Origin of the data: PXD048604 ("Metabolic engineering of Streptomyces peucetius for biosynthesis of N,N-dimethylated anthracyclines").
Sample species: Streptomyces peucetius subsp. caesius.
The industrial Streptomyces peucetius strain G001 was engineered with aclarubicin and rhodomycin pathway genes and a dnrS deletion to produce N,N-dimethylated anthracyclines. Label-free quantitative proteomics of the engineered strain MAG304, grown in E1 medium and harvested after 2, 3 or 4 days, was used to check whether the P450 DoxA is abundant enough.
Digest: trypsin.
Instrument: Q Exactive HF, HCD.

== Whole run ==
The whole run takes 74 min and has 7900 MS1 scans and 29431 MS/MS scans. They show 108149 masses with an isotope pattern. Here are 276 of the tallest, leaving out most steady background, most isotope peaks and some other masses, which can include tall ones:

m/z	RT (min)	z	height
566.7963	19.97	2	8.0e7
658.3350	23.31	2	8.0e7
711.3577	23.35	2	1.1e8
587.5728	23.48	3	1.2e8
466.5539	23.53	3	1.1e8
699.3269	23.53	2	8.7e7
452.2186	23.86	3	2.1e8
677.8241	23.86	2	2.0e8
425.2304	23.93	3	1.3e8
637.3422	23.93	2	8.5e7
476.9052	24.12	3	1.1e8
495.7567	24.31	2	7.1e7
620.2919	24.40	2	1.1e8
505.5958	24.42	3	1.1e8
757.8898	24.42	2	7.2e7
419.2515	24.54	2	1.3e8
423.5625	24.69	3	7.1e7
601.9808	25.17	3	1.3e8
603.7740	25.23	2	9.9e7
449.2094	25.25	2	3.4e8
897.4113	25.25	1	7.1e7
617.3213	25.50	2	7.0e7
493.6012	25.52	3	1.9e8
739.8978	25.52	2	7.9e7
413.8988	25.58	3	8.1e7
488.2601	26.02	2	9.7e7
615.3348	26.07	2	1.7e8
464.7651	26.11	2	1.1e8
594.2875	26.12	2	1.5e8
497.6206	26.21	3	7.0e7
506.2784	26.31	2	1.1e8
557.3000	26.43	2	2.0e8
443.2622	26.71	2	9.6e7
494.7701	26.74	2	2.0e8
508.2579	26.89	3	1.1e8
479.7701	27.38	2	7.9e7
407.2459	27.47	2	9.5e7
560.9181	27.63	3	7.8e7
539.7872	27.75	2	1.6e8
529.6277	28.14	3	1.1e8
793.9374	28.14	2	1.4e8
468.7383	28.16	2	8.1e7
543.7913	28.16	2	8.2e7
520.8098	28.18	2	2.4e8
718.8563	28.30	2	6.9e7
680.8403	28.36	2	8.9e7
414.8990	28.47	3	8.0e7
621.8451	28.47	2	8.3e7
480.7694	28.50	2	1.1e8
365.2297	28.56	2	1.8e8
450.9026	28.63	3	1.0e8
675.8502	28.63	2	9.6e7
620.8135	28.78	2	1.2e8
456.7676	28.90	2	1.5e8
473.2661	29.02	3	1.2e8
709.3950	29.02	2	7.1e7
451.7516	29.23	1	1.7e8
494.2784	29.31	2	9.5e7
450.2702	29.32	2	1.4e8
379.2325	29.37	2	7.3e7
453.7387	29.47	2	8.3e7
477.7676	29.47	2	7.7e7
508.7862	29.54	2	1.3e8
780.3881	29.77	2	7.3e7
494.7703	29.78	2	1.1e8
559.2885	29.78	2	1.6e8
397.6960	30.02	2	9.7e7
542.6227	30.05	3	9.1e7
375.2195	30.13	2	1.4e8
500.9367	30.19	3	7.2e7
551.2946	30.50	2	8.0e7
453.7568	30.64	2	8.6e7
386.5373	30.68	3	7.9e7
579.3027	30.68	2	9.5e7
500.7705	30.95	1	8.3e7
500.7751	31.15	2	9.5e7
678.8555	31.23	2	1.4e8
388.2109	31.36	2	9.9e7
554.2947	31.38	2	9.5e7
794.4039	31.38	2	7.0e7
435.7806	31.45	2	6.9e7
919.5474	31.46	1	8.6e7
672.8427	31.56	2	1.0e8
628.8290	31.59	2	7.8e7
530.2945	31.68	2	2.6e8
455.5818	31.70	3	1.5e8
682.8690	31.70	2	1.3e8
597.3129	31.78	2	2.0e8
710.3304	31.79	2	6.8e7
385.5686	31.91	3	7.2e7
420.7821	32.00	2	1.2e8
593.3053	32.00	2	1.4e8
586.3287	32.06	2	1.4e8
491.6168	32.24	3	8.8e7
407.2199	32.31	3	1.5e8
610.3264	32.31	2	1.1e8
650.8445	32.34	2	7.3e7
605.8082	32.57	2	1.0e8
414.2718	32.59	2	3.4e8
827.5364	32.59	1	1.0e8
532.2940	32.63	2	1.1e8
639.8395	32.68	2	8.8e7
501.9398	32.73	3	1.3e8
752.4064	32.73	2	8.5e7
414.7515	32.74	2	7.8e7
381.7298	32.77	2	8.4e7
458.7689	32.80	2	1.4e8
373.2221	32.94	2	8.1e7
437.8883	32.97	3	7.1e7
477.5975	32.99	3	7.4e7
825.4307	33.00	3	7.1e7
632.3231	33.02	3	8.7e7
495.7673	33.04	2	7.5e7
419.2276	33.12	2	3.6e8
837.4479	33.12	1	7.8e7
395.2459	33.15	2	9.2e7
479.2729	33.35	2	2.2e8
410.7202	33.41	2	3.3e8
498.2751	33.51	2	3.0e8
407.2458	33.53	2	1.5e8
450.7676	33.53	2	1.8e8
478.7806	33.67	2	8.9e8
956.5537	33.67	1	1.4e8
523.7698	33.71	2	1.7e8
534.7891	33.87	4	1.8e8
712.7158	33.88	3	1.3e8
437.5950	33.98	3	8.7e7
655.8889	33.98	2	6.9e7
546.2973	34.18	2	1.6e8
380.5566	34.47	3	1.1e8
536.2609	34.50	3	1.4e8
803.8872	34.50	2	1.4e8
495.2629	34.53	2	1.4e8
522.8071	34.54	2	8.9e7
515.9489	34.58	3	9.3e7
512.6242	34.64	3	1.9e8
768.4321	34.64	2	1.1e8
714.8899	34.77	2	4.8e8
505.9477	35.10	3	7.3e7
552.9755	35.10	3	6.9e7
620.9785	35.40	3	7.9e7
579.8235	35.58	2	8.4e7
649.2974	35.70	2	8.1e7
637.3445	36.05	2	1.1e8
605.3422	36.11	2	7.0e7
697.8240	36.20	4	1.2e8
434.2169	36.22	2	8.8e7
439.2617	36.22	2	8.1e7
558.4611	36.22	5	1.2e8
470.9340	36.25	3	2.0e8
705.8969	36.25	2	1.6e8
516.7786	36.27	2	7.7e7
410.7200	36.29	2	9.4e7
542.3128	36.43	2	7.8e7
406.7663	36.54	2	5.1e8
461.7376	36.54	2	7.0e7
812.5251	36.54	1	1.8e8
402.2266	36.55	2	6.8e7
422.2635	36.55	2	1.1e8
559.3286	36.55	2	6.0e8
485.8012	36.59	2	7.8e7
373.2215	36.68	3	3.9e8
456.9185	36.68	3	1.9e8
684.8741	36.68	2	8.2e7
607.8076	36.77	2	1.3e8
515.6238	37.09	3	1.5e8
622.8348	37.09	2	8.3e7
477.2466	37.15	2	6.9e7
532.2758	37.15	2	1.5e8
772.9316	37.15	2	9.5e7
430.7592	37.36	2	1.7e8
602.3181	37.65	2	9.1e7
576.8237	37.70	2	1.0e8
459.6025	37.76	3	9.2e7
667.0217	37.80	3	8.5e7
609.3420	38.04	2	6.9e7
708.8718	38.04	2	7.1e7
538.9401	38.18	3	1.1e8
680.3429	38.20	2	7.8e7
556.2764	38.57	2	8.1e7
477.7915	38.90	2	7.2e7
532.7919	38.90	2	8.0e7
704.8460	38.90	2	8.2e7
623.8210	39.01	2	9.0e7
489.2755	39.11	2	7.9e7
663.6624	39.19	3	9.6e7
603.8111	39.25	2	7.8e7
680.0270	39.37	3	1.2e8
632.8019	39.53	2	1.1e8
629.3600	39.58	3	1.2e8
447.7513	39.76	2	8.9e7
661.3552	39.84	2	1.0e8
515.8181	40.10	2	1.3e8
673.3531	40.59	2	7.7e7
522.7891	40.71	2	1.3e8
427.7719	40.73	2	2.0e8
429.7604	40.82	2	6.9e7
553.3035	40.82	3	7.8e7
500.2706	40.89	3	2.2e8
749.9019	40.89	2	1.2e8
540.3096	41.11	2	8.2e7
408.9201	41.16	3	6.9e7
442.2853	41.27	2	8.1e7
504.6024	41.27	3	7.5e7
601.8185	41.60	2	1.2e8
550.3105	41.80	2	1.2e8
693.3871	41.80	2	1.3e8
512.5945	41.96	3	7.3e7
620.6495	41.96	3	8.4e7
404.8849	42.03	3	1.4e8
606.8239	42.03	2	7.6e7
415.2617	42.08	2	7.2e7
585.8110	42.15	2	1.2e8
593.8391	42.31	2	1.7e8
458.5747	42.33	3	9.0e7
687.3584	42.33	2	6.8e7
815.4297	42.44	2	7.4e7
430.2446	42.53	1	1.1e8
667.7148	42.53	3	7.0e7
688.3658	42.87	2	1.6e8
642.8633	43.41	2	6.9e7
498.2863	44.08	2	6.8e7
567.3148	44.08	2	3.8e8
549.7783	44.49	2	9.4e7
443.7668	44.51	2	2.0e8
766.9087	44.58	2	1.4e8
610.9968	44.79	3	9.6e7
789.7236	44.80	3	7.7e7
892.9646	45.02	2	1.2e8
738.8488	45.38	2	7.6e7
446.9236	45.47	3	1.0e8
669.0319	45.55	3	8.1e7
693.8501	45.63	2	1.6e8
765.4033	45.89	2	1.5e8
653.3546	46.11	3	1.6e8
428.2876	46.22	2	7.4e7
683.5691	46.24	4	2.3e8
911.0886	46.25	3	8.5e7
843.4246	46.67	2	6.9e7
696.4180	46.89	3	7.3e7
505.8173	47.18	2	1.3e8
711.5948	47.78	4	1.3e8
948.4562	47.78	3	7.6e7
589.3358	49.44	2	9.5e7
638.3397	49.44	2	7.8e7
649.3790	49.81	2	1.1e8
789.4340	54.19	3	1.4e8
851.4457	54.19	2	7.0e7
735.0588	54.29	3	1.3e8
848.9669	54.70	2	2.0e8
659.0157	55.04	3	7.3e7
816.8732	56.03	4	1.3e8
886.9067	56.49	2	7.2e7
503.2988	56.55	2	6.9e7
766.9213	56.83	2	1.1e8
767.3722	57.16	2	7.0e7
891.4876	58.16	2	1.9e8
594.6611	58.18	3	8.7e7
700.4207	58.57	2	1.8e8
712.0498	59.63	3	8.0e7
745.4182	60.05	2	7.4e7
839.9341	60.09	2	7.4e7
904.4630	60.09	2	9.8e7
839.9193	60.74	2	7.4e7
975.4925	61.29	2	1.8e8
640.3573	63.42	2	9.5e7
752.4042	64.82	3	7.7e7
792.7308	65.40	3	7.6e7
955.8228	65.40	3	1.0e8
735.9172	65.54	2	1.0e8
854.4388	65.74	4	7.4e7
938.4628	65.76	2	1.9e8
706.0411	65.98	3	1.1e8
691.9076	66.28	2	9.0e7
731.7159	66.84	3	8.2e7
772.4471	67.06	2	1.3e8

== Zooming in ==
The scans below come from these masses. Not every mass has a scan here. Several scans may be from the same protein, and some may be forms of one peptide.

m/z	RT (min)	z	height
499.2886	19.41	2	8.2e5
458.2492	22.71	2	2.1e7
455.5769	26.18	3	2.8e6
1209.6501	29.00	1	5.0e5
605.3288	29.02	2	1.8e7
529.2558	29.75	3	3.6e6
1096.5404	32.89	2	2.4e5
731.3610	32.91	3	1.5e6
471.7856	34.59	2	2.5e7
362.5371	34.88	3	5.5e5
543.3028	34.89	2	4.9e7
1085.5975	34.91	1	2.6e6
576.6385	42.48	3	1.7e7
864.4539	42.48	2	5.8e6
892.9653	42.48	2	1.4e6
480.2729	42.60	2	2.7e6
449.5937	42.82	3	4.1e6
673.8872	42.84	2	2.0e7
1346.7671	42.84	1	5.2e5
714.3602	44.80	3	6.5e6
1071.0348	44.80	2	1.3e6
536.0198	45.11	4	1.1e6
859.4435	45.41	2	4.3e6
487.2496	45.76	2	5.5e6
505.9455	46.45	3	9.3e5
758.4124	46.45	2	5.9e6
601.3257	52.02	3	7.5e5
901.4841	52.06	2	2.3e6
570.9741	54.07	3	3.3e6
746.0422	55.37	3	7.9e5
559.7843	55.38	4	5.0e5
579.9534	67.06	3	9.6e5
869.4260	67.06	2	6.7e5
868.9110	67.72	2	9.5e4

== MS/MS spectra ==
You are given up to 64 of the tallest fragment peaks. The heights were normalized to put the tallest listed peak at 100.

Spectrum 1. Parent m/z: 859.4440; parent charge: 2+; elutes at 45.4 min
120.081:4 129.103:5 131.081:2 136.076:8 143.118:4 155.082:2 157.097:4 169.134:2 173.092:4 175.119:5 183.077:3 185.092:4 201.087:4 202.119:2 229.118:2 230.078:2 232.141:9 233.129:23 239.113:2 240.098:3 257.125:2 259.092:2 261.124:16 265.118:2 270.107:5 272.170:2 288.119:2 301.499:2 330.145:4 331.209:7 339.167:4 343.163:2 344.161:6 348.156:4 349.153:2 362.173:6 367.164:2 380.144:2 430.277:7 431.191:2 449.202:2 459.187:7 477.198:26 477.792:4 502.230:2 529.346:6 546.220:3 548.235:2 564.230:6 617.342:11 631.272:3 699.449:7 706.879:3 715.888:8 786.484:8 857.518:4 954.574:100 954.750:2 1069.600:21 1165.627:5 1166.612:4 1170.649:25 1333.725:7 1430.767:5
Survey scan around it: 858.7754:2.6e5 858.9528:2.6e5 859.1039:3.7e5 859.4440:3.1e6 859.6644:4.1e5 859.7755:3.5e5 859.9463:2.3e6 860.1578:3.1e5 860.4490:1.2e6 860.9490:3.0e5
Identified fragments: 175.119: y1 +R, 232.141: y2 +G, 331.209: y3 +V, 430.277: y4 +V, 529.346: y5 +V, 699.449: y7 +GI, 786.484: y8 +S, 857.518: y9 +A, 954.574: y10 +P, 477.792: y10++, 1069.600: y11 +D, 1170.649: y12 +T, 1430.767: y14 +PY, 715.888: y14++, 201.087: b2 +EA, 288.119: b3 +S, 548.235: b5 +PY, 706.879: y14-H2O++, 183.077: b2-H2O, 270.107: b3-H2O, 367.164: b4-H2O, 631.272: b6-H2O, 173.092: a2, 129.103: int. VG-CO, 157.097: int. VG, 185.092: int. SP, 233.129: int. PY-CO, 261.124: int. PY, 265.118: int. YT, 330.145: int. SPY-H2O, 344.161: int. PYT-H2O, 348.156: int. SPY, 362.173: int. PYT, 380.144: int. YTD, 449.202: int. SPYT, 477.198: int. PYTD, 136.076: immonium Y
Hits:
1. EASPYTDPASGIVVVGR (confident, 99%)

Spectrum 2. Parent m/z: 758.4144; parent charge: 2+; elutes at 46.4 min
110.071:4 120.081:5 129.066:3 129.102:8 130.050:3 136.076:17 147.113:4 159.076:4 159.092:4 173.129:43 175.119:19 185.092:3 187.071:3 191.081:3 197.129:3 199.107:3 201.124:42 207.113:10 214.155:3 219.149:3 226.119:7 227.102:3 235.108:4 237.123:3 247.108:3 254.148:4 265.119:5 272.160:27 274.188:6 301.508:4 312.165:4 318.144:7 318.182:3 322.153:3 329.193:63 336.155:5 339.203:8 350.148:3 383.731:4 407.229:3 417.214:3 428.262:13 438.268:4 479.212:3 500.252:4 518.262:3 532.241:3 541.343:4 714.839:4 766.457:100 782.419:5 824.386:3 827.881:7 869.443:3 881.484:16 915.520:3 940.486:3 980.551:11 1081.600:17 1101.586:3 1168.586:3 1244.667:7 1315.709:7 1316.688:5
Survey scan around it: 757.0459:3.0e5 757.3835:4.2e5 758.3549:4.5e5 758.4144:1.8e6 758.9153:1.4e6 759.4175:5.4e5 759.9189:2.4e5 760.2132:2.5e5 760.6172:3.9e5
Identified fragments: 175.119: y1 +R, 329.193: y3 +PG, 428.262: y4 +V, 541.343: y5 +L, 766.457: y7 +PQ, 383.731: y7++, 881.484: y8 +D, 980.551: y9 +V, 1081.600: y10 +T, 1244.667: y11 +Y, 1315.709: y12 +A, 201.124: b2 +SI, 272.160: b3 +A, 312.165: y3-NH3, 254.148: b3-H2O, 417.214: b4-H2O, 518.262: b5-H2O, 173.129: a2, 197.129: int. VP, 207.113: int. AY-CO, 226.119: int. PQ, 235.108: int. AY, 237.123: int. YT-CO, 247.108: int. YT-H2O, 265.119: int. YT, 318.144: int. AYT-H2O, 336.155: int. AYT, 339.203: int. PQL, 438.268: int. PQLV, 479.212: int. YTVD, 136.076: immonium Y
Hits:
1. SIAYTVDPQLVPGR (confident, 99%)

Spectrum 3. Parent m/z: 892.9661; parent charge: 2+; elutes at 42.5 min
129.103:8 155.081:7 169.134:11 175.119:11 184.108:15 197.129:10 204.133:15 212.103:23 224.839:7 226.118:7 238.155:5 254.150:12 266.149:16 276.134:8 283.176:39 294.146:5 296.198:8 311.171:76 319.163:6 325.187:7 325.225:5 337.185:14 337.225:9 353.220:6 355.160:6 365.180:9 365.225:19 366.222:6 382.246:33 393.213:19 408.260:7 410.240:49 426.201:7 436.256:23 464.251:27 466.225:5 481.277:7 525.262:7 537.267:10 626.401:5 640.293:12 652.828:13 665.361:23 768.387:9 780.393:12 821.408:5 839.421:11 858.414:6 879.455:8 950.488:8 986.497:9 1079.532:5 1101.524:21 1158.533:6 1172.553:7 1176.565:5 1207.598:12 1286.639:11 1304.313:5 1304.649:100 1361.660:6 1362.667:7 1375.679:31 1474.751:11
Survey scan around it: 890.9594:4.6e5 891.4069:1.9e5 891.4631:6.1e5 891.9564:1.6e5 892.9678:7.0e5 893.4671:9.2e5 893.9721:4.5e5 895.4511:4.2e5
Identified fragments: 204.133: y2 +GK, 319.163: y3 +D, 466.225: y4 +F, 537.267: y5 +A, 665.361: y6 +K, 780.393: y7 +D, 879.455: y8 +V, 950.488: y9 +A, 1079.532: y10 +E, 1207.598: y12 +GA, 1304.649: y13 +P, 652.828: y13++, 1375.679: y14 +A, 1474.751: y15 +V, 212.103: b2 +(cam)-GP, 311.171: b3 +V, 410.240: b4 +V, 481.277: b5 +A, 129.103: y1-H2O, 1286.639: y13-H2O, 184.108: a2, 283.176: a3, 382.246: a4, 155.081: int. PG, 169.134: int. PV-CO, 197.129: int. PV, 226.118: int. APG, 296.198: int. PVV, 325.187: int. VAPG, 355.160: int. PGAE, 426.201: int. PGAEA, 525.262: int. PGAEAV
Hits:
1. (cam)-GPVVAPGAEAVDKAFDGK (leaning, 65%)

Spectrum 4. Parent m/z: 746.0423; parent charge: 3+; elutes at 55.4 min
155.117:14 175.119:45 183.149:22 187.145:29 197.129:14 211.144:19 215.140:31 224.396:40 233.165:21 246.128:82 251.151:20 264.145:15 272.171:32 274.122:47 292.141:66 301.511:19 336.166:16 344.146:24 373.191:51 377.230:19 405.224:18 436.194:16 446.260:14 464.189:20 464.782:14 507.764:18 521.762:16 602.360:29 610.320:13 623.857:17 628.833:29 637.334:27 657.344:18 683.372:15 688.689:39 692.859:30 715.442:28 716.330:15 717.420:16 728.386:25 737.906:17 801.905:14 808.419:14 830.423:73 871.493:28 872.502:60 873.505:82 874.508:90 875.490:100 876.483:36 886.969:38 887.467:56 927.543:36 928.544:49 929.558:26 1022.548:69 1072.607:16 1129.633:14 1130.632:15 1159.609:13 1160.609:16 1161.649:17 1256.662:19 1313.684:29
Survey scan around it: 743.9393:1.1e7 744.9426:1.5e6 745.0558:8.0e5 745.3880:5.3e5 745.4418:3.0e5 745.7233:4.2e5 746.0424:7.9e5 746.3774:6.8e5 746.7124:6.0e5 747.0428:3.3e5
Identified fragments: 175.119: y1 +R, 602.360: y6, 715.442: y7 +L, 875.490: y8 +C(cam), 1022.548: y9 +F, 1159.609: y10 +H, 1256.662: y11 +P, 628.833: y11++, 1313.684: y12 +G, 657.344: y12++, 692.859: y13++ +A, 728.386: y14++ +A, 801.905: y15++ +F, 830.423: y16++ +G, 886.969: y17++ +L, 688.689: y20+++ +PGH, 464.189: b5, 436.194: a5, 292.141: int. PGH, 405.224: int. PGHL, 887.467: y17++ M+1, 1160.609: y10 M+1
Hits:
1. GDPGHLGFAAGPHFC(cam)LGSVLAR (confident, 99%)

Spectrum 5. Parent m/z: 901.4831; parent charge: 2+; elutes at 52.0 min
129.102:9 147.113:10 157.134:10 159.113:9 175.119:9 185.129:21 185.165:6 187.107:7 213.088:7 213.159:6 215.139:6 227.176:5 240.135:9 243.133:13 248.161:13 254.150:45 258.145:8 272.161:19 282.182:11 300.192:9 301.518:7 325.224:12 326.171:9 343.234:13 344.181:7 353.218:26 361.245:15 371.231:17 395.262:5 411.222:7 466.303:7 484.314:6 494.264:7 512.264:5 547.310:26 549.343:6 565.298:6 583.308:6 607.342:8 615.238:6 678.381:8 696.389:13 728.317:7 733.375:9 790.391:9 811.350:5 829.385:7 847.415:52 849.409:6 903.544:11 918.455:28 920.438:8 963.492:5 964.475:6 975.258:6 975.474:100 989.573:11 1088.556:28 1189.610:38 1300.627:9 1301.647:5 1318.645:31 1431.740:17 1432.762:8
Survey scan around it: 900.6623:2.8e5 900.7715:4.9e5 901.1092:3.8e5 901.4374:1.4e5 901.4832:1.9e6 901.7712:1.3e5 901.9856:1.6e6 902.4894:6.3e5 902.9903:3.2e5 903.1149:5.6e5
Identified fragments: 147.113: y1 +K, 248.161: y2 +T, 361.245: y3 +I, 547.310: y5 +GE, 733.375: y7 +GE, 790.391: y8 +G, 847.415: y9 +G, 918.455: y10 +A, 975.474: y11 +G, 1088.556: y12 +L, 1189.610: y13 +T, 1318.645: y14 +E, 1431.740: y15 +L, 185.129: b2 +LA, 272.161: b3 +S, 371.231: b4 +V, 484.314: b5 +L, 129.102: y1-H2O, 343.234: y3-H2O, 254.150: b3-H2O, 353.218: b4-H2O, 466.303: b5-H2O, 696.389: b7-H2O, 157.134: a2, 159.113: int. SV-CO, 185.165: int. VL-CO, 187.107: int. SV, 213.159: int. VL, 215.139: int. TL, 240.135: int. ASV-H2O, 243.133: int. LE, 258.145: int. ASV, 282.182: int. SVL-H2O, 300.192: int. SVL, 326.171: int. LET-H2O, 344.181: int. LET
Hits:
1. LASVLETLGAGGGEGEITK (confident, 99%)

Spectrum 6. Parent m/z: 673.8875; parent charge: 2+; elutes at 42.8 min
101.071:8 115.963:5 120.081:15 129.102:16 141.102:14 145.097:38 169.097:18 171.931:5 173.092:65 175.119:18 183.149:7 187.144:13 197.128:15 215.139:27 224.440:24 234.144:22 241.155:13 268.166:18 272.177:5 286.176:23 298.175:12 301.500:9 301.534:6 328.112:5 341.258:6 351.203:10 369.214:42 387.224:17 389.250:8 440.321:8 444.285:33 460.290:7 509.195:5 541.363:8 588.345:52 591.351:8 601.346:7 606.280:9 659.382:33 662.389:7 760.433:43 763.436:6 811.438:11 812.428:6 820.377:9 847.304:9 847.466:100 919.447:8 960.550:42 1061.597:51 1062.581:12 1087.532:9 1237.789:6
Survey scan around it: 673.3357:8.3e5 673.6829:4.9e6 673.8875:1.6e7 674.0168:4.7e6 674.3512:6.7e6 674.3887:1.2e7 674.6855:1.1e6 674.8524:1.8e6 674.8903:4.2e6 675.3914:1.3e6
Identified fragments: 175.119: y1 +R, 389.250: y3 +TL, 460.290: y4 +A, 588.345: y6 +GA, 659.382: y7 +A, 760.433: y8 +T, 847.466: y9 +S, 960.550: y10 +L, 1061.597: y11 +T, 173.092: b2 +TA, 286.176: b3 +L, 387.224: b4 +T, 268.166: b3-H2O, 369.214: b4-H2O, 145.097: a2, 187.144: int. LT-CO, 197.128: int. LT-H2O, 215.139: int. LT
Hits:
1. TALTLSTAGAATLR (confident, 99%)

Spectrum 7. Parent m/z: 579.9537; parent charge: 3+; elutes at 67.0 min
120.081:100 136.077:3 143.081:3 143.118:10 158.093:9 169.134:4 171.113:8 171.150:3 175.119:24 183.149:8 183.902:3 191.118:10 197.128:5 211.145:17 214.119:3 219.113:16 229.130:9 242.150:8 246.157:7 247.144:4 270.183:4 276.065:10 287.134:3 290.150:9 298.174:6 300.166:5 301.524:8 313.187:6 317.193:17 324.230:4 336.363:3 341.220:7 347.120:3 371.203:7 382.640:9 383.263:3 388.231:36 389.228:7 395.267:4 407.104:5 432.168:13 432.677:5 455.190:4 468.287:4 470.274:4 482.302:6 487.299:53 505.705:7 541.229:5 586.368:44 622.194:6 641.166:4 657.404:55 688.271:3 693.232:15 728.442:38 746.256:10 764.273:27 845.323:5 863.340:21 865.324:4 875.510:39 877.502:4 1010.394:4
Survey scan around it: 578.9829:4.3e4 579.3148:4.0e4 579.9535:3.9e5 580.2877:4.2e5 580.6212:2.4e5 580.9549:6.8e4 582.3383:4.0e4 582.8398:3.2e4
Identified fragments: 175.119: y1 +R, 246.157: y2 +A, 317.193: y3 +A, 388.231: y4 +A, 487.299: y5 +V, 586.368: y6 +V, 657.404: y7 +A, 728.442: y8 +A, 875.510: y9 +F, 276.065: b2 +C(cam)D, 407.104: b3 +M, 622.194: b6 +SGA, 693.232: b7 +A, 764.273: b8 +A, 863.340: b9 +V, 158.093: y1-NH3, 229.130: y2-NH3, 300.166: y3-NH3, 371.203: y4-NH3, 470.274: y5-NH3, 746.256: b8-H2O, 845.323: b9-H2O, 143.081: int. AA, 143.118: int. AV-CO, 171.113: int. AV, 191.118: int. FA-CO, 214.119: int. AAA, 219.113: int. FA, 242.150: int. AAV, 247.144: int. VF, 270.183: int. AVV, 287.134: int. SGAA, 290.150: int. FAA, 313.187: int. AAAV, 341.220: int. AAVV, 120.081: immonium F
Hits:
1. C(cam)DMSGAAAVFAAVVAAAR (confident, 99%)

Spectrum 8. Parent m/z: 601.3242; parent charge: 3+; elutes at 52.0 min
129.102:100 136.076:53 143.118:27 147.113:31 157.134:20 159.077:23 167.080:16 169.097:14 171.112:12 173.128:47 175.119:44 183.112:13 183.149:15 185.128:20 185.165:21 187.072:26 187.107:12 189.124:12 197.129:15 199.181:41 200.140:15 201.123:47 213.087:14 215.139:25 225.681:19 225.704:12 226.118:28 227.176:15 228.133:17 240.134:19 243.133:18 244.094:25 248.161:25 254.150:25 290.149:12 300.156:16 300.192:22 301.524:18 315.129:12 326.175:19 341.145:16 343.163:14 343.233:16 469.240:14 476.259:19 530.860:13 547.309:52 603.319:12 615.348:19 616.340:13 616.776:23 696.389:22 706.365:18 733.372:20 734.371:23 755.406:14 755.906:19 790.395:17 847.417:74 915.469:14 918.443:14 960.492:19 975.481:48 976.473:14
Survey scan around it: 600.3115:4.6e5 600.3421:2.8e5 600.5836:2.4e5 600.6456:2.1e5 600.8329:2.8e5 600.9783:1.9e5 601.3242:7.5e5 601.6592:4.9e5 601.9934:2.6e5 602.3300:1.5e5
Same neutral mass as scan 5, at another charge and at about the same time. Shared peaks include that scan's b2, y1, y2, y5, y7, y8, y9 and y11.
Identified fragments: 147.113: y1 +K, 248.161: y2 +T, 547.309: y5 +GEI, 733.372: y7 +GE, 790.395: y8 +G, 847.417: y9 +G, 975.481: y11 +GA, 185.128: b2 +LA, 129.102: y1-H2O, 343.233: y3-H2O, 254.150: b3-H2O, 696.389: b7-H2O, 157.134: a2, 244.094: int. GGE, 300.156: int. GEI, 300.192: int. SVL
Hits:
1. LASVLETLGAGGGEGEITK (confident, 99%)

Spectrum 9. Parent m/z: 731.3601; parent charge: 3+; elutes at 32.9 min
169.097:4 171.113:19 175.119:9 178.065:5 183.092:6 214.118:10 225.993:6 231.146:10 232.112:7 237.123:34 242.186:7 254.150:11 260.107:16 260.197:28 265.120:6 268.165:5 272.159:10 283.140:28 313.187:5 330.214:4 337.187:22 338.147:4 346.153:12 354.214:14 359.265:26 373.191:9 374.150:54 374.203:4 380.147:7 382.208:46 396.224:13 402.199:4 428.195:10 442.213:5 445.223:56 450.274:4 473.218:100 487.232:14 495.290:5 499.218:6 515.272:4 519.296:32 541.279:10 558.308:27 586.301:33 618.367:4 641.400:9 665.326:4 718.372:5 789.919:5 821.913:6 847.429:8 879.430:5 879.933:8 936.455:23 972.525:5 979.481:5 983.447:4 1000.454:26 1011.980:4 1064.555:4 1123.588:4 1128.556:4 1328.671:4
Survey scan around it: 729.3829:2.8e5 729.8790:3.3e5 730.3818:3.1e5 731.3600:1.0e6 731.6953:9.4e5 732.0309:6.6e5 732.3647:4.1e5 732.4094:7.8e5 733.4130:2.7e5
Identified fragments: 1000.454: y9, 1128.556: y10 +K, 1328.671: y12 +SL, 821.913: y16++, 879.430: y17++ +D, 171.113: b2 +GI, 272.159: b3 +T, 936.455: y9-CH4SO, 1064.555: y10-CH4SO, 789.919: y16-CH4SO++, 847.429: y17-CH4SO++, 254.150: b3-H2O, 879.933: y17++ M+1
Hits:
1. GITYDSGGISLKPAGHNETM(ox)K (fairly confident, 90%)

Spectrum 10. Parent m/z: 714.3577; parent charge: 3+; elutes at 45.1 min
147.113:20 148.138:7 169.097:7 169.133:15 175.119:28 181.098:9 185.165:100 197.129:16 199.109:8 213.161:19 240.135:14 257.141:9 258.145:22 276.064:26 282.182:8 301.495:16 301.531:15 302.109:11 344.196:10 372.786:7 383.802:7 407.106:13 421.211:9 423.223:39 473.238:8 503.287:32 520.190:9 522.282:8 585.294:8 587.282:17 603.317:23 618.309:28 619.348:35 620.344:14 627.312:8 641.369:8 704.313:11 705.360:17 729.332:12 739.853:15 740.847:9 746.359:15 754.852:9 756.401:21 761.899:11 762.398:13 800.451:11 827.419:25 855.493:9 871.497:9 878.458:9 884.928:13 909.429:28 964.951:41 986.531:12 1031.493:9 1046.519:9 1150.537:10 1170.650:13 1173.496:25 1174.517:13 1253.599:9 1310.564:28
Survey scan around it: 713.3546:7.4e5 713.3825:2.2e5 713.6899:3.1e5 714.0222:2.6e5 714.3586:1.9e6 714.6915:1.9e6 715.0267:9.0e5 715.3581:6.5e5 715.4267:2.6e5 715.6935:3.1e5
Identified fragments: 147.113: y1 +K, 423.223: y3 +FE, 522.282: y4 +V, 619.348: y5 +P, 756.401: y6 +H, 627.312: y10++, 705.360: y12++ +GV, 761.899: y13++ +L, 827.419: y14++ +M, 884.928: y15++ +D, 964.951: y16++ +C(cam), 213.161: b2 +VI, 258.145: y2-H2O, 618.309: y10-H2O++, 1253.599: b11-NH3, 185.165: a2, 169.133: int. VP-CO, 197.129: int. VP, 276.064: int. C(cam)D, 344.196: int. PVF, 407.106: int. C(cam)DM, 473.238: int. PVFE, 520.190: int. IC(cam)DM, 762.398: y13++ M+1
Hits:
1. VIC(cam)DMLGVPREDHPVFEK (confident, 99%)

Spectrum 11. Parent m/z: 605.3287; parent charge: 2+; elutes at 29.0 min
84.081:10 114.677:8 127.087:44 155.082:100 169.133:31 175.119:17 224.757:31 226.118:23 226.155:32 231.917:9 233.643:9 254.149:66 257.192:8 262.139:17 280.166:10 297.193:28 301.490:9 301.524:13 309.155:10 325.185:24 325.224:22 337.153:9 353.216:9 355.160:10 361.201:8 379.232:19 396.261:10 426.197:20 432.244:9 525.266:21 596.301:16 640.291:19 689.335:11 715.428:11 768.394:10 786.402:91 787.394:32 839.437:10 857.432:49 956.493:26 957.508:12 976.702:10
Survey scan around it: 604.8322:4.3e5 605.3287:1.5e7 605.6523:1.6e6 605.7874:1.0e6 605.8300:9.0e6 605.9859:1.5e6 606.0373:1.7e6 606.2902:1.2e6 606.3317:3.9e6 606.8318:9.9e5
Identified fragments: 262.139: y2 +DK, 361.201: y3 +V, 432.244: y4 +A, 689.335: y7 +GAE, 786.402: y8 +P, 857.432: y9 +A, 956.493: y10 +V, 155.082: b2 +GP, 254.149: b3 +V, 353.216: b4 +V, 768.394: y8-H2O, 839.437: y9-H2O, 127.087: a2, 226.155: a3, 325.224: a4, 226.118: int. APG, 325.185: int. VAPG, 355.160: int. PGAE, 426.197: int. PGAEA, 525.266: int. PGAEAV, 84.081: immonium K-NH3
Hits:
1. GPVVAPGAEAVDK (confident, 99%)

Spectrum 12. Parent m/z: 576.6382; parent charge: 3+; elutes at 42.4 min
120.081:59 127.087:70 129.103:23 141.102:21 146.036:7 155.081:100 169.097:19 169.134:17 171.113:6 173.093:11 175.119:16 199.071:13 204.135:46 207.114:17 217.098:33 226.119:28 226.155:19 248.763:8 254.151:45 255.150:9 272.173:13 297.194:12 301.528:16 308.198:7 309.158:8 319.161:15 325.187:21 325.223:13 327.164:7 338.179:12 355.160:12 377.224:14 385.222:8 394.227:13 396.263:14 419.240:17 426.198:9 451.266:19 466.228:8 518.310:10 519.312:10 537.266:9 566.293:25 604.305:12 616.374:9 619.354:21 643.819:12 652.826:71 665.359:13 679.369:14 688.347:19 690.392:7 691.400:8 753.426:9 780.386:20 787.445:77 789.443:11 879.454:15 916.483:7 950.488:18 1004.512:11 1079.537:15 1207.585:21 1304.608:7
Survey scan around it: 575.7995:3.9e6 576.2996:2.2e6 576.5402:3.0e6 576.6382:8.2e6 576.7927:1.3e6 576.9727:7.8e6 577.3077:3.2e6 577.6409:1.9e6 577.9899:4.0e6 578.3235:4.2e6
Against scan 11, the neutral mass is about 518.25 Da heavier. Shared peaks include that scan's b2 and b3. Shifted by that mass: that scan's y2 to 780.386 (y7 here), y3 to 879.454 (y8 here), y4 to 950.488 (y9 here), y7 to 1207.585 (y12 here).
Identified fragments: 204.135: y2 +GK, 319.161: y3 +D, 466.228: y4 +F, 537.266: y5 +A, 665.359: y6 +K, 780.386: y7 +D, 879.454: y8 +V, 950.488: y9 +A, 1079.537: y10 +E, 1207.585: y12 +GA, 604.305: y12++, 652.826: y13++ +P, 688.347: y14++ +A, 155.081: b2 +GP, 254.151: b3 +V, 129.103: y1-H2O, 643.819: y13-H2O++, 127.087: a2, 226.155: a3, 141.102: int. AP-CO, 169.097: int. AP, 171.113: int. VA, 226.119: int. APG, 325.187: int. VAPG, 355.160: int. PGAE, 426.198: int. PGAEA, 120.081: immonium F
Hits:
1. GPVVAPGAEAVDKAFDGK (confident, 99%)

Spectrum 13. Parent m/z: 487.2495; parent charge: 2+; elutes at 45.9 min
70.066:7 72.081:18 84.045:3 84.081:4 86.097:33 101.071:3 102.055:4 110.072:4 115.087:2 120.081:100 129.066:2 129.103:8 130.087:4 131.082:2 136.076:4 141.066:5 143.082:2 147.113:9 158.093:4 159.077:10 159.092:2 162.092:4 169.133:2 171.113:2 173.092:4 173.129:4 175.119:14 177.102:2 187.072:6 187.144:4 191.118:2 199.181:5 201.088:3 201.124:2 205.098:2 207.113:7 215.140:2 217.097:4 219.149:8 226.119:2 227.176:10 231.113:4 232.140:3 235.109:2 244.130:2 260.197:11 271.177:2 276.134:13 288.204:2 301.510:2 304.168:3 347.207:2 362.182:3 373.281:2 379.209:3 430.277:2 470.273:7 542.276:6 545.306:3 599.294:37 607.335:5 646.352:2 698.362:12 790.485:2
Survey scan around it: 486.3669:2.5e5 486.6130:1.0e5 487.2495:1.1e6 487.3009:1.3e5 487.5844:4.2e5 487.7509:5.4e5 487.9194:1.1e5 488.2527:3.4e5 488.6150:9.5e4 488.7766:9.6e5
Identified fragments: 175.119: y1 +R, 232.140: y2 +G, 379.209: y3 +F, 542.276: y4 +Y, 599.294: y5 +G, 698.362: y6 +V, 129.066: b2 +AG, 276.134: b3 +F, 158.093: y1-NH3, 362.182: y3-NH3, 101.071: a2, 177.102: int. GF-CO, 205.098: int. GF, 304.168: int. GFV, 72.081: immonium V, 120.081: immonium F, 136.076: immonium Y
Hits:
1. AGFVGYFGR (confident, 99%)

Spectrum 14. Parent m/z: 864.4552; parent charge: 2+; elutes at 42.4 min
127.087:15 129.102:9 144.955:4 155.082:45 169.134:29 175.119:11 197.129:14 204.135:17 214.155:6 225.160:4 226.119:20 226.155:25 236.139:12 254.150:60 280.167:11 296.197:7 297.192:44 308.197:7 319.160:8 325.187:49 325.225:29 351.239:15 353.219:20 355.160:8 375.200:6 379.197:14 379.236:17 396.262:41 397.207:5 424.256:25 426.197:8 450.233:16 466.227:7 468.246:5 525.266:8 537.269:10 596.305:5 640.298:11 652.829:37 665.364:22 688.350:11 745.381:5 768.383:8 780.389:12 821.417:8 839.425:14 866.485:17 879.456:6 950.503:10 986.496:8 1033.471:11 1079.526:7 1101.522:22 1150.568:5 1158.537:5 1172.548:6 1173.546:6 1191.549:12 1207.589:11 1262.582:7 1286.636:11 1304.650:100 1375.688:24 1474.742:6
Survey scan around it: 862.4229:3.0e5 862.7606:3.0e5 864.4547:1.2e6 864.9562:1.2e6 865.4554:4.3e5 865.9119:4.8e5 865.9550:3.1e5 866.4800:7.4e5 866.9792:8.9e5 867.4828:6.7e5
Same neutral mass as scan 12, in a different charge state and at about the same time. Recurring here: that scan's y6, y7, y8, y9, y10, y12, y13++ and y14++.
Identified fragments: 204.135: y2 +GK, 319.160: y3 +D, 466.227: y4 +F, 537.269: y5 +A, 665.364: y6 +K, 780.389: y7 +D, 879.456: y8 +V, 950.503: y9 +A, 1079.526: y10 +E, 1150.568: y11 +A, 1207.589: y12 +G, 1304.650: y13 +P, 652.829: y13++, 1375.688: y14 +A, 688.350: y14++, 1474.742: y15 +V, 155.082: b2 +GP, 254.150: b3 +V, 353.219: b4 +V, 424.256: b5 +A, 129.102: y1-H2O, 1286.636: y13-H2O, 236.139: b3-H2O, 127.087: a2, 226.155: a3, 325.225: a4, 396.262: a5, 169.134: int. PV-CO, 197.129: int. PV, 226.119: int. APG, 296.197: int. PVV, 325.187: int. VAPG, 355.160: int. PGAE, 426.197: int. PGAEA, 525.266: int. PGAEAV
Hits:
1. GPVVAPGAEAVDKAFDGK (confident, 99%)

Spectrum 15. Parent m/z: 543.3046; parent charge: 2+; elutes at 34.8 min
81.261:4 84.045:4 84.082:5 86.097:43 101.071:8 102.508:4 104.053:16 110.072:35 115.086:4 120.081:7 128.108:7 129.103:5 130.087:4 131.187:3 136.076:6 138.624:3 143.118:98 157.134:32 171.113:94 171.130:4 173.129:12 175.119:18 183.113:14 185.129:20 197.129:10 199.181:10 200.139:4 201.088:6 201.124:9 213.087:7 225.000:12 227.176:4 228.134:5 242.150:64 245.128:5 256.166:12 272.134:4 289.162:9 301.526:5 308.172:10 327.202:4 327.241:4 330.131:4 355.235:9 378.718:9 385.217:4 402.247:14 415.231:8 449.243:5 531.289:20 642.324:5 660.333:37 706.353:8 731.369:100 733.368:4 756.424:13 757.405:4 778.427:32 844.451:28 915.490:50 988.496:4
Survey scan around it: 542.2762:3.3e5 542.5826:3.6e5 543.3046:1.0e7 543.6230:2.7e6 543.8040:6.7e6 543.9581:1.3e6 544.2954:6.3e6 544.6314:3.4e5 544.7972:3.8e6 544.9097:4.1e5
Identified fragments: 175.119: y1 +R, 289.162: y2 +N, 402.247: y3 +I, 531.289: y4 +E, 660.333: y5 +E, 731.369: y6 +A, 844.451: y7 +L, 915.490: y8 +A, 171.113: b2 +AV, 242.150: b3 +A, 355.235: b4 +L, 272.134: y2-NH3, 385.217: y3-NH3, 642.324: y5-H2O, 449.243: y8-H2O++, 143.118: a2, 327.241: a4, 157.134: int. AL-CO, 185.129: int. AL, 200.139: int. IN-CO, 201.088: int. AE, 228.134: int. IN, 256.166: int. ALA, 330.131: int. AEE, 84.045: immonium E-H2O, 86.097: immonium L/I
Hits:
1. AVALAEEINR (confident, 99%)

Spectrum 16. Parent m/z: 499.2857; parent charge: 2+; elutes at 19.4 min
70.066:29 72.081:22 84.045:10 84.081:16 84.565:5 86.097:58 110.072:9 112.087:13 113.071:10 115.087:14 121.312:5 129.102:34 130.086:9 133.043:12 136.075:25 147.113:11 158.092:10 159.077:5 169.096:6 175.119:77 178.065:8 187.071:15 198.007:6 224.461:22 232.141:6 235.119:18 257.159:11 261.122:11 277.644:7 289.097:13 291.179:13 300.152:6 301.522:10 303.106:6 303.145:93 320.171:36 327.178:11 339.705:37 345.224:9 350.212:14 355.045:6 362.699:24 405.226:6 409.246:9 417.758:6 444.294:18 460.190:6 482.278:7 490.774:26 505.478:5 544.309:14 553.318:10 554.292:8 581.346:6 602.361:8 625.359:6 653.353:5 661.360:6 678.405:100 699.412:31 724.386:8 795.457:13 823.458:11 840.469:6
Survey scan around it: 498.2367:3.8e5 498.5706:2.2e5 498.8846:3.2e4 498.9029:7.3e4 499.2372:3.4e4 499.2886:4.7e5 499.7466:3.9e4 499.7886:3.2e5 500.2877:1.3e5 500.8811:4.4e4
Identified fragments: 175.119: y1 +R, 345.224: y3 +AV, 444.294: y4 +V, 581.346: y5 +H, 291.179: y5++, 678.405: y6 +P, 339.705: y6++, 417.758: y7++ +R, 320.171: b2 +YR, 554.292: b4 +PH, 277.644: b4++, 653.353: b5 +V, 327.178: b5++, 724.386: b6 +A, 362.699: b6++, 823.458: b7 +V, 158.092: y1-NH3, 257.159: y2-NH3, 409.246: y7-NH3++, 303.145: b2-NH3, 625.359: a5, 795.457: a7, 490.774: prec-NH3++, 235.119: int. PH, 405.226: int. PHVA, 70.066: immonium P, 72.081: immonium V, 110.072: immonium H, 112.087: immonium R-NH3, 136.075: immonium Y
Hits:
1. YRPHVAVR (fairly confident, 90%)

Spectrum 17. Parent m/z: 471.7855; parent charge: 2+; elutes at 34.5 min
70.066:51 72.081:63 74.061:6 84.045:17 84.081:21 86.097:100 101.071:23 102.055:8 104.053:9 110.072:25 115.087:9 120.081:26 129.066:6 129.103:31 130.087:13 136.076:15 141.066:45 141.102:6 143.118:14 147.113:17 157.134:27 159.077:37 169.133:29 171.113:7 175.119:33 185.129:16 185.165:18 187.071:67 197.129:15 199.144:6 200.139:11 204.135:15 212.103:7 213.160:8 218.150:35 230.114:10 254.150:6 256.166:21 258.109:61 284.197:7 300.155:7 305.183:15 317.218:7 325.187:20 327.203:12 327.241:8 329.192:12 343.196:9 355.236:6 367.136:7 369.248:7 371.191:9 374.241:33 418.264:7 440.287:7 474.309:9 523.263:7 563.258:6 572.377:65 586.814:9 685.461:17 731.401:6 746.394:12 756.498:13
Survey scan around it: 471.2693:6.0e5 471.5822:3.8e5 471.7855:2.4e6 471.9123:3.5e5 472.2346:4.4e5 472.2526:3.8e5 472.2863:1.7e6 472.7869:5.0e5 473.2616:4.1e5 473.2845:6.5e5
Identified fragments: 147.113: y1 +K, 218.150: y2 +A, 317.218: y3 +V, 374.241: y4 +G, 572.377: y6 +VV, 685.461: y7 +L, 756.498: y8 +A, 187.071: b2 +AD, 258.109: b3 +A, 371.191: b4 +L, 129.103: y1-H2O, 130.087: y1-NH3, 200.139: y2-H2O, 159.077: a2, 230.114: a3, 343.196: a4, 143.118: int. VA-CO, 157.134: int. AL-CO, 171.113: int. VA, 185.129: int. AL, 185.165: int. LV-CO, 199.144: int. VV, 213.160: int. LV, 256.166: int. VVG, 284.197: int. ALV, 300.155: int. DAL, 327.203: int. VGVA, 355.236: int. VVGV, 369.248: int. LVVG, 72.081: immonium V, 84.081: immonium K-NH3, 86.097: immonium L/I
Hits:
1. ADALVVGVAK (leaning, 70%)
2. ADAIVVGVAK (doubtful, 25%)

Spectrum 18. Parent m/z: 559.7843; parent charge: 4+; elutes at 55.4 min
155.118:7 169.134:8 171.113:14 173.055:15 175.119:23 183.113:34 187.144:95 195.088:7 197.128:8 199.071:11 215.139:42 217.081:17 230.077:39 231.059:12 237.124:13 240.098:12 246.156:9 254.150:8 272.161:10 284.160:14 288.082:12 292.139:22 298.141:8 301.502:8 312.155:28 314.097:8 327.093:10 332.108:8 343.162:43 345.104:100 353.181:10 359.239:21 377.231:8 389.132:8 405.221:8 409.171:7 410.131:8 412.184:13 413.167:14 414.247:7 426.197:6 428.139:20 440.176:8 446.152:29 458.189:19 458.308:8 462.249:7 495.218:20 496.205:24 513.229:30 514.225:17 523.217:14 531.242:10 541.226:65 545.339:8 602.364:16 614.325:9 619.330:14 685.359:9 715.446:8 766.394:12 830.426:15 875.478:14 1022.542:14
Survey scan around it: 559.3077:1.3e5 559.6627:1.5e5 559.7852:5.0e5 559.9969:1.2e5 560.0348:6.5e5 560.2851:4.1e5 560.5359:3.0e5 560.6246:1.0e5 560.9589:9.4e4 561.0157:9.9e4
Same neutral mass as scan 4, at another charge and at about the same time. Shared peaks include that scan's y1, y6, y7, y8, y9 and y16++.
Identified fragments: 175.119: y1 +R, 246.156: y2 +A, 359.239: y3 +L, 458.308: y4 +V, 545.339: y5 +S, 602.364: y6 +G, 715.446: y7 +L, 875.478: y8 +C(cam), 1022.542: y9 +F, 462.249: y13+++, 830.426: y16++ +GFA, 173.055: b2 +GD
Hits:
1. GDPGHLGFAAGPHFC(cam)LGSVLAR (fairly confident, 90%)

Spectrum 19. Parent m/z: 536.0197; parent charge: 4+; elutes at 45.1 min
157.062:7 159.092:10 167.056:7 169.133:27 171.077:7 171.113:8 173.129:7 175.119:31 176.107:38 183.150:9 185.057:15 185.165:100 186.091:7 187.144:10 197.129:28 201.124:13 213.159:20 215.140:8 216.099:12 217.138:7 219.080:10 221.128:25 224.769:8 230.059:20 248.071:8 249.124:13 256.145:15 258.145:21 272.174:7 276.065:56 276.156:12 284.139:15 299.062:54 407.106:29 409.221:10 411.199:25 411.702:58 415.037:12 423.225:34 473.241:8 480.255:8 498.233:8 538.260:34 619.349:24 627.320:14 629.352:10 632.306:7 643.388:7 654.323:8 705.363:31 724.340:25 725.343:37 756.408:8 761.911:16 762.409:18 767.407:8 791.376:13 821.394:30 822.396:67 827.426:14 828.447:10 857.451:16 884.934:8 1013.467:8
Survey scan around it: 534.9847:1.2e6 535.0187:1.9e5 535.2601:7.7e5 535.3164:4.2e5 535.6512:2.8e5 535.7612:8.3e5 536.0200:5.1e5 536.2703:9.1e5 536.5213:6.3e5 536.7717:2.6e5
Same neutral mass as scan 10, in a different charge state and at about the same time. Shared peaks include that scan's y3, y5, y6, y10++, y12++, y13++, y14++ and y15++.
Identified fragments: 276.156: y2 +EK, 423.225: y3 +F, 619.349: y5 +PV, 756.408: y6 +H, 627.320: y10++, 705.363: y12++ +GV, 761.911: y13++ +L, 827.426: y14++ +M, 884.934: y15++ +D, 213.159: b2 +VI, 258.145: y2-H2O, 185.165: a2, 407.106: int. C(cam)DM, 473.241: int. PVFE, 498.233: int. PRED, 762.409: y13++ M+1
Hits:
1. VIC(cam)DMLGVPREDHPVFEK (confident, 99%)

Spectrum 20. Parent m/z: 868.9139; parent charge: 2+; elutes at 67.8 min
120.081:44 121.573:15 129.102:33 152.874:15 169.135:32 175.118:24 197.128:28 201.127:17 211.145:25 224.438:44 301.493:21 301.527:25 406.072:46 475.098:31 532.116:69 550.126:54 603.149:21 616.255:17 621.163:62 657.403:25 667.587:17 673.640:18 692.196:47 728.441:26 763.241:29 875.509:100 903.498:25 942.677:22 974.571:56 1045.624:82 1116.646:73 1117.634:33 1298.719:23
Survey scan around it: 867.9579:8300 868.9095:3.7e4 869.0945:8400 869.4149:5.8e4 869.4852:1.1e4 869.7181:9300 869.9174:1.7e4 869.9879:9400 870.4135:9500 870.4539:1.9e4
Against scan 7, this peptide measures about 1.03 Da lighter. The peaks in common include that scan's y1, y7, y8 and y9. Moved by the same mass: scan 7's b3 to 406.072, b6 to 621.163, b7 to 692.196, b8 to 763.241.
Identified fragments: 175.118: y1 +R, 657.403: y7, 728.441: y8 +A, 875.509: y9 +F, 974.571: y10 +V, 1045.624: y11 +A, 1116.646: y12 +A, 406.072: b3 +C(pyrocam)DM(ox), 550.126: b5 +SG, 621.163: b6 +A, 692.196: b7 +A, 763.241: b8 +A, 475.098: b4-H2O, 532.116: b5-H2O, 603.149: b6-H2O, 120.081: immonium F
Hits:
1. C(pyrocam)DM(ox)SGAAAVFAAVVAAAR (leaning, 75%)

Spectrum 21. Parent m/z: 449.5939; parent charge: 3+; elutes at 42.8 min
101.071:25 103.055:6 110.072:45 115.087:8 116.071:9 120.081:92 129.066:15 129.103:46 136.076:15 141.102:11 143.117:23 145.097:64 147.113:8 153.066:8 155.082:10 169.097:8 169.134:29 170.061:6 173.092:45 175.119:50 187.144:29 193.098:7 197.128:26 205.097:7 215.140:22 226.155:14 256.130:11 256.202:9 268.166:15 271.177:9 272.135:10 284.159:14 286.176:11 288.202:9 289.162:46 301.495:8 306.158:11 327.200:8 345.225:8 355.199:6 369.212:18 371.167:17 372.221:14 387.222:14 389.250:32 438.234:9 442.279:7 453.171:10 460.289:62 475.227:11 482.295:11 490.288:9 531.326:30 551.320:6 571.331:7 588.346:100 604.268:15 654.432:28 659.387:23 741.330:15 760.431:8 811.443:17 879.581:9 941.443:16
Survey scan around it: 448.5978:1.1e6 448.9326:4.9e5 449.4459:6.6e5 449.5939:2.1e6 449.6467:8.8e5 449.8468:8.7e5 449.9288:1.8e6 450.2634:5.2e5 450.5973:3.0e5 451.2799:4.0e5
The same neutral mass as scan 6, at another charge and at about the same time. Recurring here: that scan's b3, b4, y1, y3, y4, y6, y7 and y8.
Identified fragments: 175.119: y1 +R, 288.202: y2 +L, 389.250: y3 +T, 460.289: y4 +A, 531.326: y5 +A, 588.346: y6 +G, 659.387: y7 +A, 760.431: y8 +T, 173.092: b2 +TA, 286.176: b3 +L, 387.222: b4 +T, 271.177: y2-NH3, 372.221: y3-NH3, 442.279: y4-H2O, 155.082: b2-H2O, 268.166: b3-H2O, 369.212: b4-H2O, 482.295: b5-H2O, 145.097: a2, 101.071: int. AG-CO, 129.066: int. AG, 187.144: int. LT-CO, 197.128: int. LT-H2O, 215.140: int. LT
Hits:
1. TALTLSTAGAATLR (confident, 99%)

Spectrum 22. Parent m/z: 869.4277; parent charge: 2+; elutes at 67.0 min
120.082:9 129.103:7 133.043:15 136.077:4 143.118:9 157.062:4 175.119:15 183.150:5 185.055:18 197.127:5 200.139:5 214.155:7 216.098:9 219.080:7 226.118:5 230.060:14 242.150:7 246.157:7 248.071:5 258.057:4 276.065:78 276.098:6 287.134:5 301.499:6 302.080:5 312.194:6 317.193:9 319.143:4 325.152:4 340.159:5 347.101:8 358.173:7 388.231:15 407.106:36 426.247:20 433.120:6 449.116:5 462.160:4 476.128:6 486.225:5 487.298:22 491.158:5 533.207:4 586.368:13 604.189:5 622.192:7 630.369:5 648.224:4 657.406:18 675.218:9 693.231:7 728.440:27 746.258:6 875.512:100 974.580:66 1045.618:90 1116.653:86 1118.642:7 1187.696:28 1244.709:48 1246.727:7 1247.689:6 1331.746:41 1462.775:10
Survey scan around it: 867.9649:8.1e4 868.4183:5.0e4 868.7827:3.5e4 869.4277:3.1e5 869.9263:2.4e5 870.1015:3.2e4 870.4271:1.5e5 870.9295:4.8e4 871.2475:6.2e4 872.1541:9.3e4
Same neutral mass as scan 7, at another charge and at about the same time. Shared peaks include scan 7's y2, y3, y4, y5, y6, y7, y8 and y9.
Identified fragments: 175.119: y1 +R, 246.157: y2 +A, 317.193: y3 +A, 388.231: y4 +A, 487.298: y5 +V, 586.368: y6 +V, 657.406: y7 +A, 728.440: y8 +A, 875.512: y9 +F, 974.580: y10 +V, 1045.618: y11 +A, 1116.653: y12 +A, 1187.696: y13 +A, 1244.709: y14 +G, 1331.746: y15 +S, 1462.775: y16 +M, 276.065: b2 +C(cam)D, 407.106: b3 +M, 622.192: b6 +SGA, 693.231: b7 +A, 258.057: b2-H2O, 476.128: b4-H2O, 604.189: b6-H2O, 675.218: b7-H2O, 746.258: b8-H2O, 133.043: a1, 248.071: a2, 216.098: int. SGA, 219.080: int. MS, 242.150: int. AAV, 287.134: int. SGAA, 120.082: immonium F
Hits:
1. C(cam)DMSGAAAVFAAVVAAAR (confident, 99%)

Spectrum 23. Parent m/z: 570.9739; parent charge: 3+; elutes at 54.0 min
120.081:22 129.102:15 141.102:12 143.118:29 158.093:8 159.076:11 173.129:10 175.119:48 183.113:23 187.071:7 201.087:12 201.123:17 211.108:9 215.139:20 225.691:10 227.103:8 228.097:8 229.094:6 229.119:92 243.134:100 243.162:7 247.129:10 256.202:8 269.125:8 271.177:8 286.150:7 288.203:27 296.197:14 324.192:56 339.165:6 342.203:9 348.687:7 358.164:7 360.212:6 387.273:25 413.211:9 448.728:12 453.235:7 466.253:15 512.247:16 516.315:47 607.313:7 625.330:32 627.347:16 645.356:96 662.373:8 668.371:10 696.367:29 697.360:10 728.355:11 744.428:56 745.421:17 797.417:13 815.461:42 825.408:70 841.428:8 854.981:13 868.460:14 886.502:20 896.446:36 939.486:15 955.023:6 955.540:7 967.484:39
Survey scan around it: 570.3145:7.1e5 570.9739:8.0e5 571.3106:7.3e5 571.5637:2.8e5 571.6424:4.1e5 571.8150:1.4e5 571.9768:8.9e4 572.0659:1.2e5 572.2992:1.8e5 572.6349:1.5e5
Identified fragments: 175.119: y1 +R, 288.203: y2 +L, 387.273: y3 +V, 516.315: y4 +E, 645.356: y5 +E, 744.428: y6 +V, 815.461: y7 +A, 886.502: y8 +A, 286.150: b2 +ER, 512.247: b4 +PE, 625.330: b5 +L, 696.367: b6 +A, 348.687: b6++, 825.408: b7 +E, 413.211: b7++, 896.446: b8 +A, 448.728: b8++, 967.484: b9 +A, 158.093: y1-NH3, 271.177: y2-NH3, 627.347: y5-H2O, 269.125: b2-NH3, 607.313: b5-H2O, 668.371: a6, 797.417: a7, 939.486: a9, 201.087: int. AE, 201.123: int. VE-CO, 211.108: int. VE-H2O, 215.139: int. EL-CO, 227.103: int. PE, 229.119: int. VE, 243.134: int. EL, 324.192: int. EVL-H2O, 342.203: int. EVL, 358.164: int. VEE
Hits:
1. ERPELAEAAVEEVLR (confident, 99%)

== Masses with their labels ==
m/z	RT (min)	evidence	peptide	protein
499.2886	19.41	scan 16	YRPHVAVR	Putative cytochrome P450 (Q70AR7)
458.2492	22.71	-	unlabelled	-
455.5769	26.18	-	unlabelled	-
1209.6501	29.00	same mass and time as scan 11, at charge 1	GPVVAPGAEAVDK	pepA
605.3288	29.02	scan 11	GPVVAPGAEAVDK	pepA
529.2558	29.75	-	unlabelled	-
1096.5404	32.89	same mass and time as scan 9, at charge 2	GITYDSGGISLKPAGHNETM(ox)K	pepA
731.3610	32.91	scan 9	GITYDSGGISLKPAGHNETM(ox)K	pepA
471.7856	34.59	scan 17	ADALVVGVAK (I or L uncertain)	pepA
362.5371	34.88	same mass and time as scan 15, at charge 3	AVALAEEINR	pepA
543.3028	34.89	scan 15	AVALAEEINR	pepA
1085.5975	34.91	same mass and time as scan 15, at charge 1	AVALAEEINR	pepA
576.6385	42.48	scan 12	GPVVAPGAEAVDKAFDGK	pepA
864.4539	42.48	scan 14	GPVVAPGAEAVDKAFDGK	pepA
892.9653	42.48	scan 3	(cam)-GPVVAPGAEAVDKAFDGK (uncertain)	pepA, if the peptide is right
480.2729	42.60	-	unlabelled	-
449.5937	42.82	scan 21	TALTLSTAGAATLR	pepA
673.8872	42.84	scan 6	TALTLSTAGAATLR	pepA
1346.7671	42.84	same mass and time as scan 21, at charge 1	TALTLSTAGAATLR	pepA
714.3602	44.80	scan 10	VIC(cam)DMLGVPREDHPVFEK	Putative cytochrome P450 (Q70AR7)
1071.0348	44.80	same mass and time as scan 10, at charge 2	VIC(cam)DMLGVPREDHPVFEK	Putative cytochrome P450 (Q70AR7)
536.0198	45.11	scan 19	VIC(cam)DMLGVPREDHPVFEK	Putative cytochrome P450 (Q70AR7)
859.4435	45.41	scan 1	EASPYTDPASGIVVVGR	Putative cytochrome P450 (Q70AR7)
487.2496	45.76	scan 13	AGFVGYFGR	Putative cytochrome P450 (Q70AR7)
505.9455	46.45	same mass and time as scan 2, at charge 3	SIAYTVDPQLVPGR	Putative cytochrome P450 (Q70AR7)
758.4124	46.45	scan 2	SIAYTVDPQLVPGR	Putative cytochrome P450 (Q70AR7)
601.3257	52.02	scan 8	LASVLETLGAGGGEGEITK	pepA
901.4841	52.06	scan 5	LASVLETLGAGGGEGEITK	pepA
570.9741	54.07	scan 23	ERPELAEAAVEEVLR	Putative cytochrome P450 (Q70AR7)
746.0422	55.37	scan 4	GDPGHLGFAAGPHFC(cam)LGSVLAR	Putative cytochrome P450 (Q70AR7)
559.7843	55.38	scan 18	GDPGHLGFAAGPHFC(cam)LGSVLAR	Putative cytochrome P450 (Q70AR7)
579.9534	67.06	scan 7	C(cam)DMSGAAAVFAAVVAAAR	pepA
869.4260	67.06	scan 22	C(cam)DMSGAAAVFAAVVAAAR	pepA
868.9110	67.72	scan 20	C(pyrocam)DM(ox)SGAAAVFAAVVAAAR (uncertain)	pepA, if the peptide is right

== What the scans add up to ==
- Scans 1, 2, 4, 10, 13, 16, 18, 19 and 23: 7 peptides of Putative cytochrome P450 (cyp0831, Q70AR7). These scans cover residues 30-46, 140-157, 161-174, 188-196, 266-280, 334-355 and 381-388 of its 419 residues.
- Scans 5, 6, 7, 8, 9, 11, 12, 14, 15, 17, 21 and 22: 8 peptides of Probable cytosol aminopeptidase (pepA, A0ABY6I793). These scans cover residues 2-25, 29-65, 176-185 and 266-304 of its 503 residues. Scans 3 and 20 may belong here too.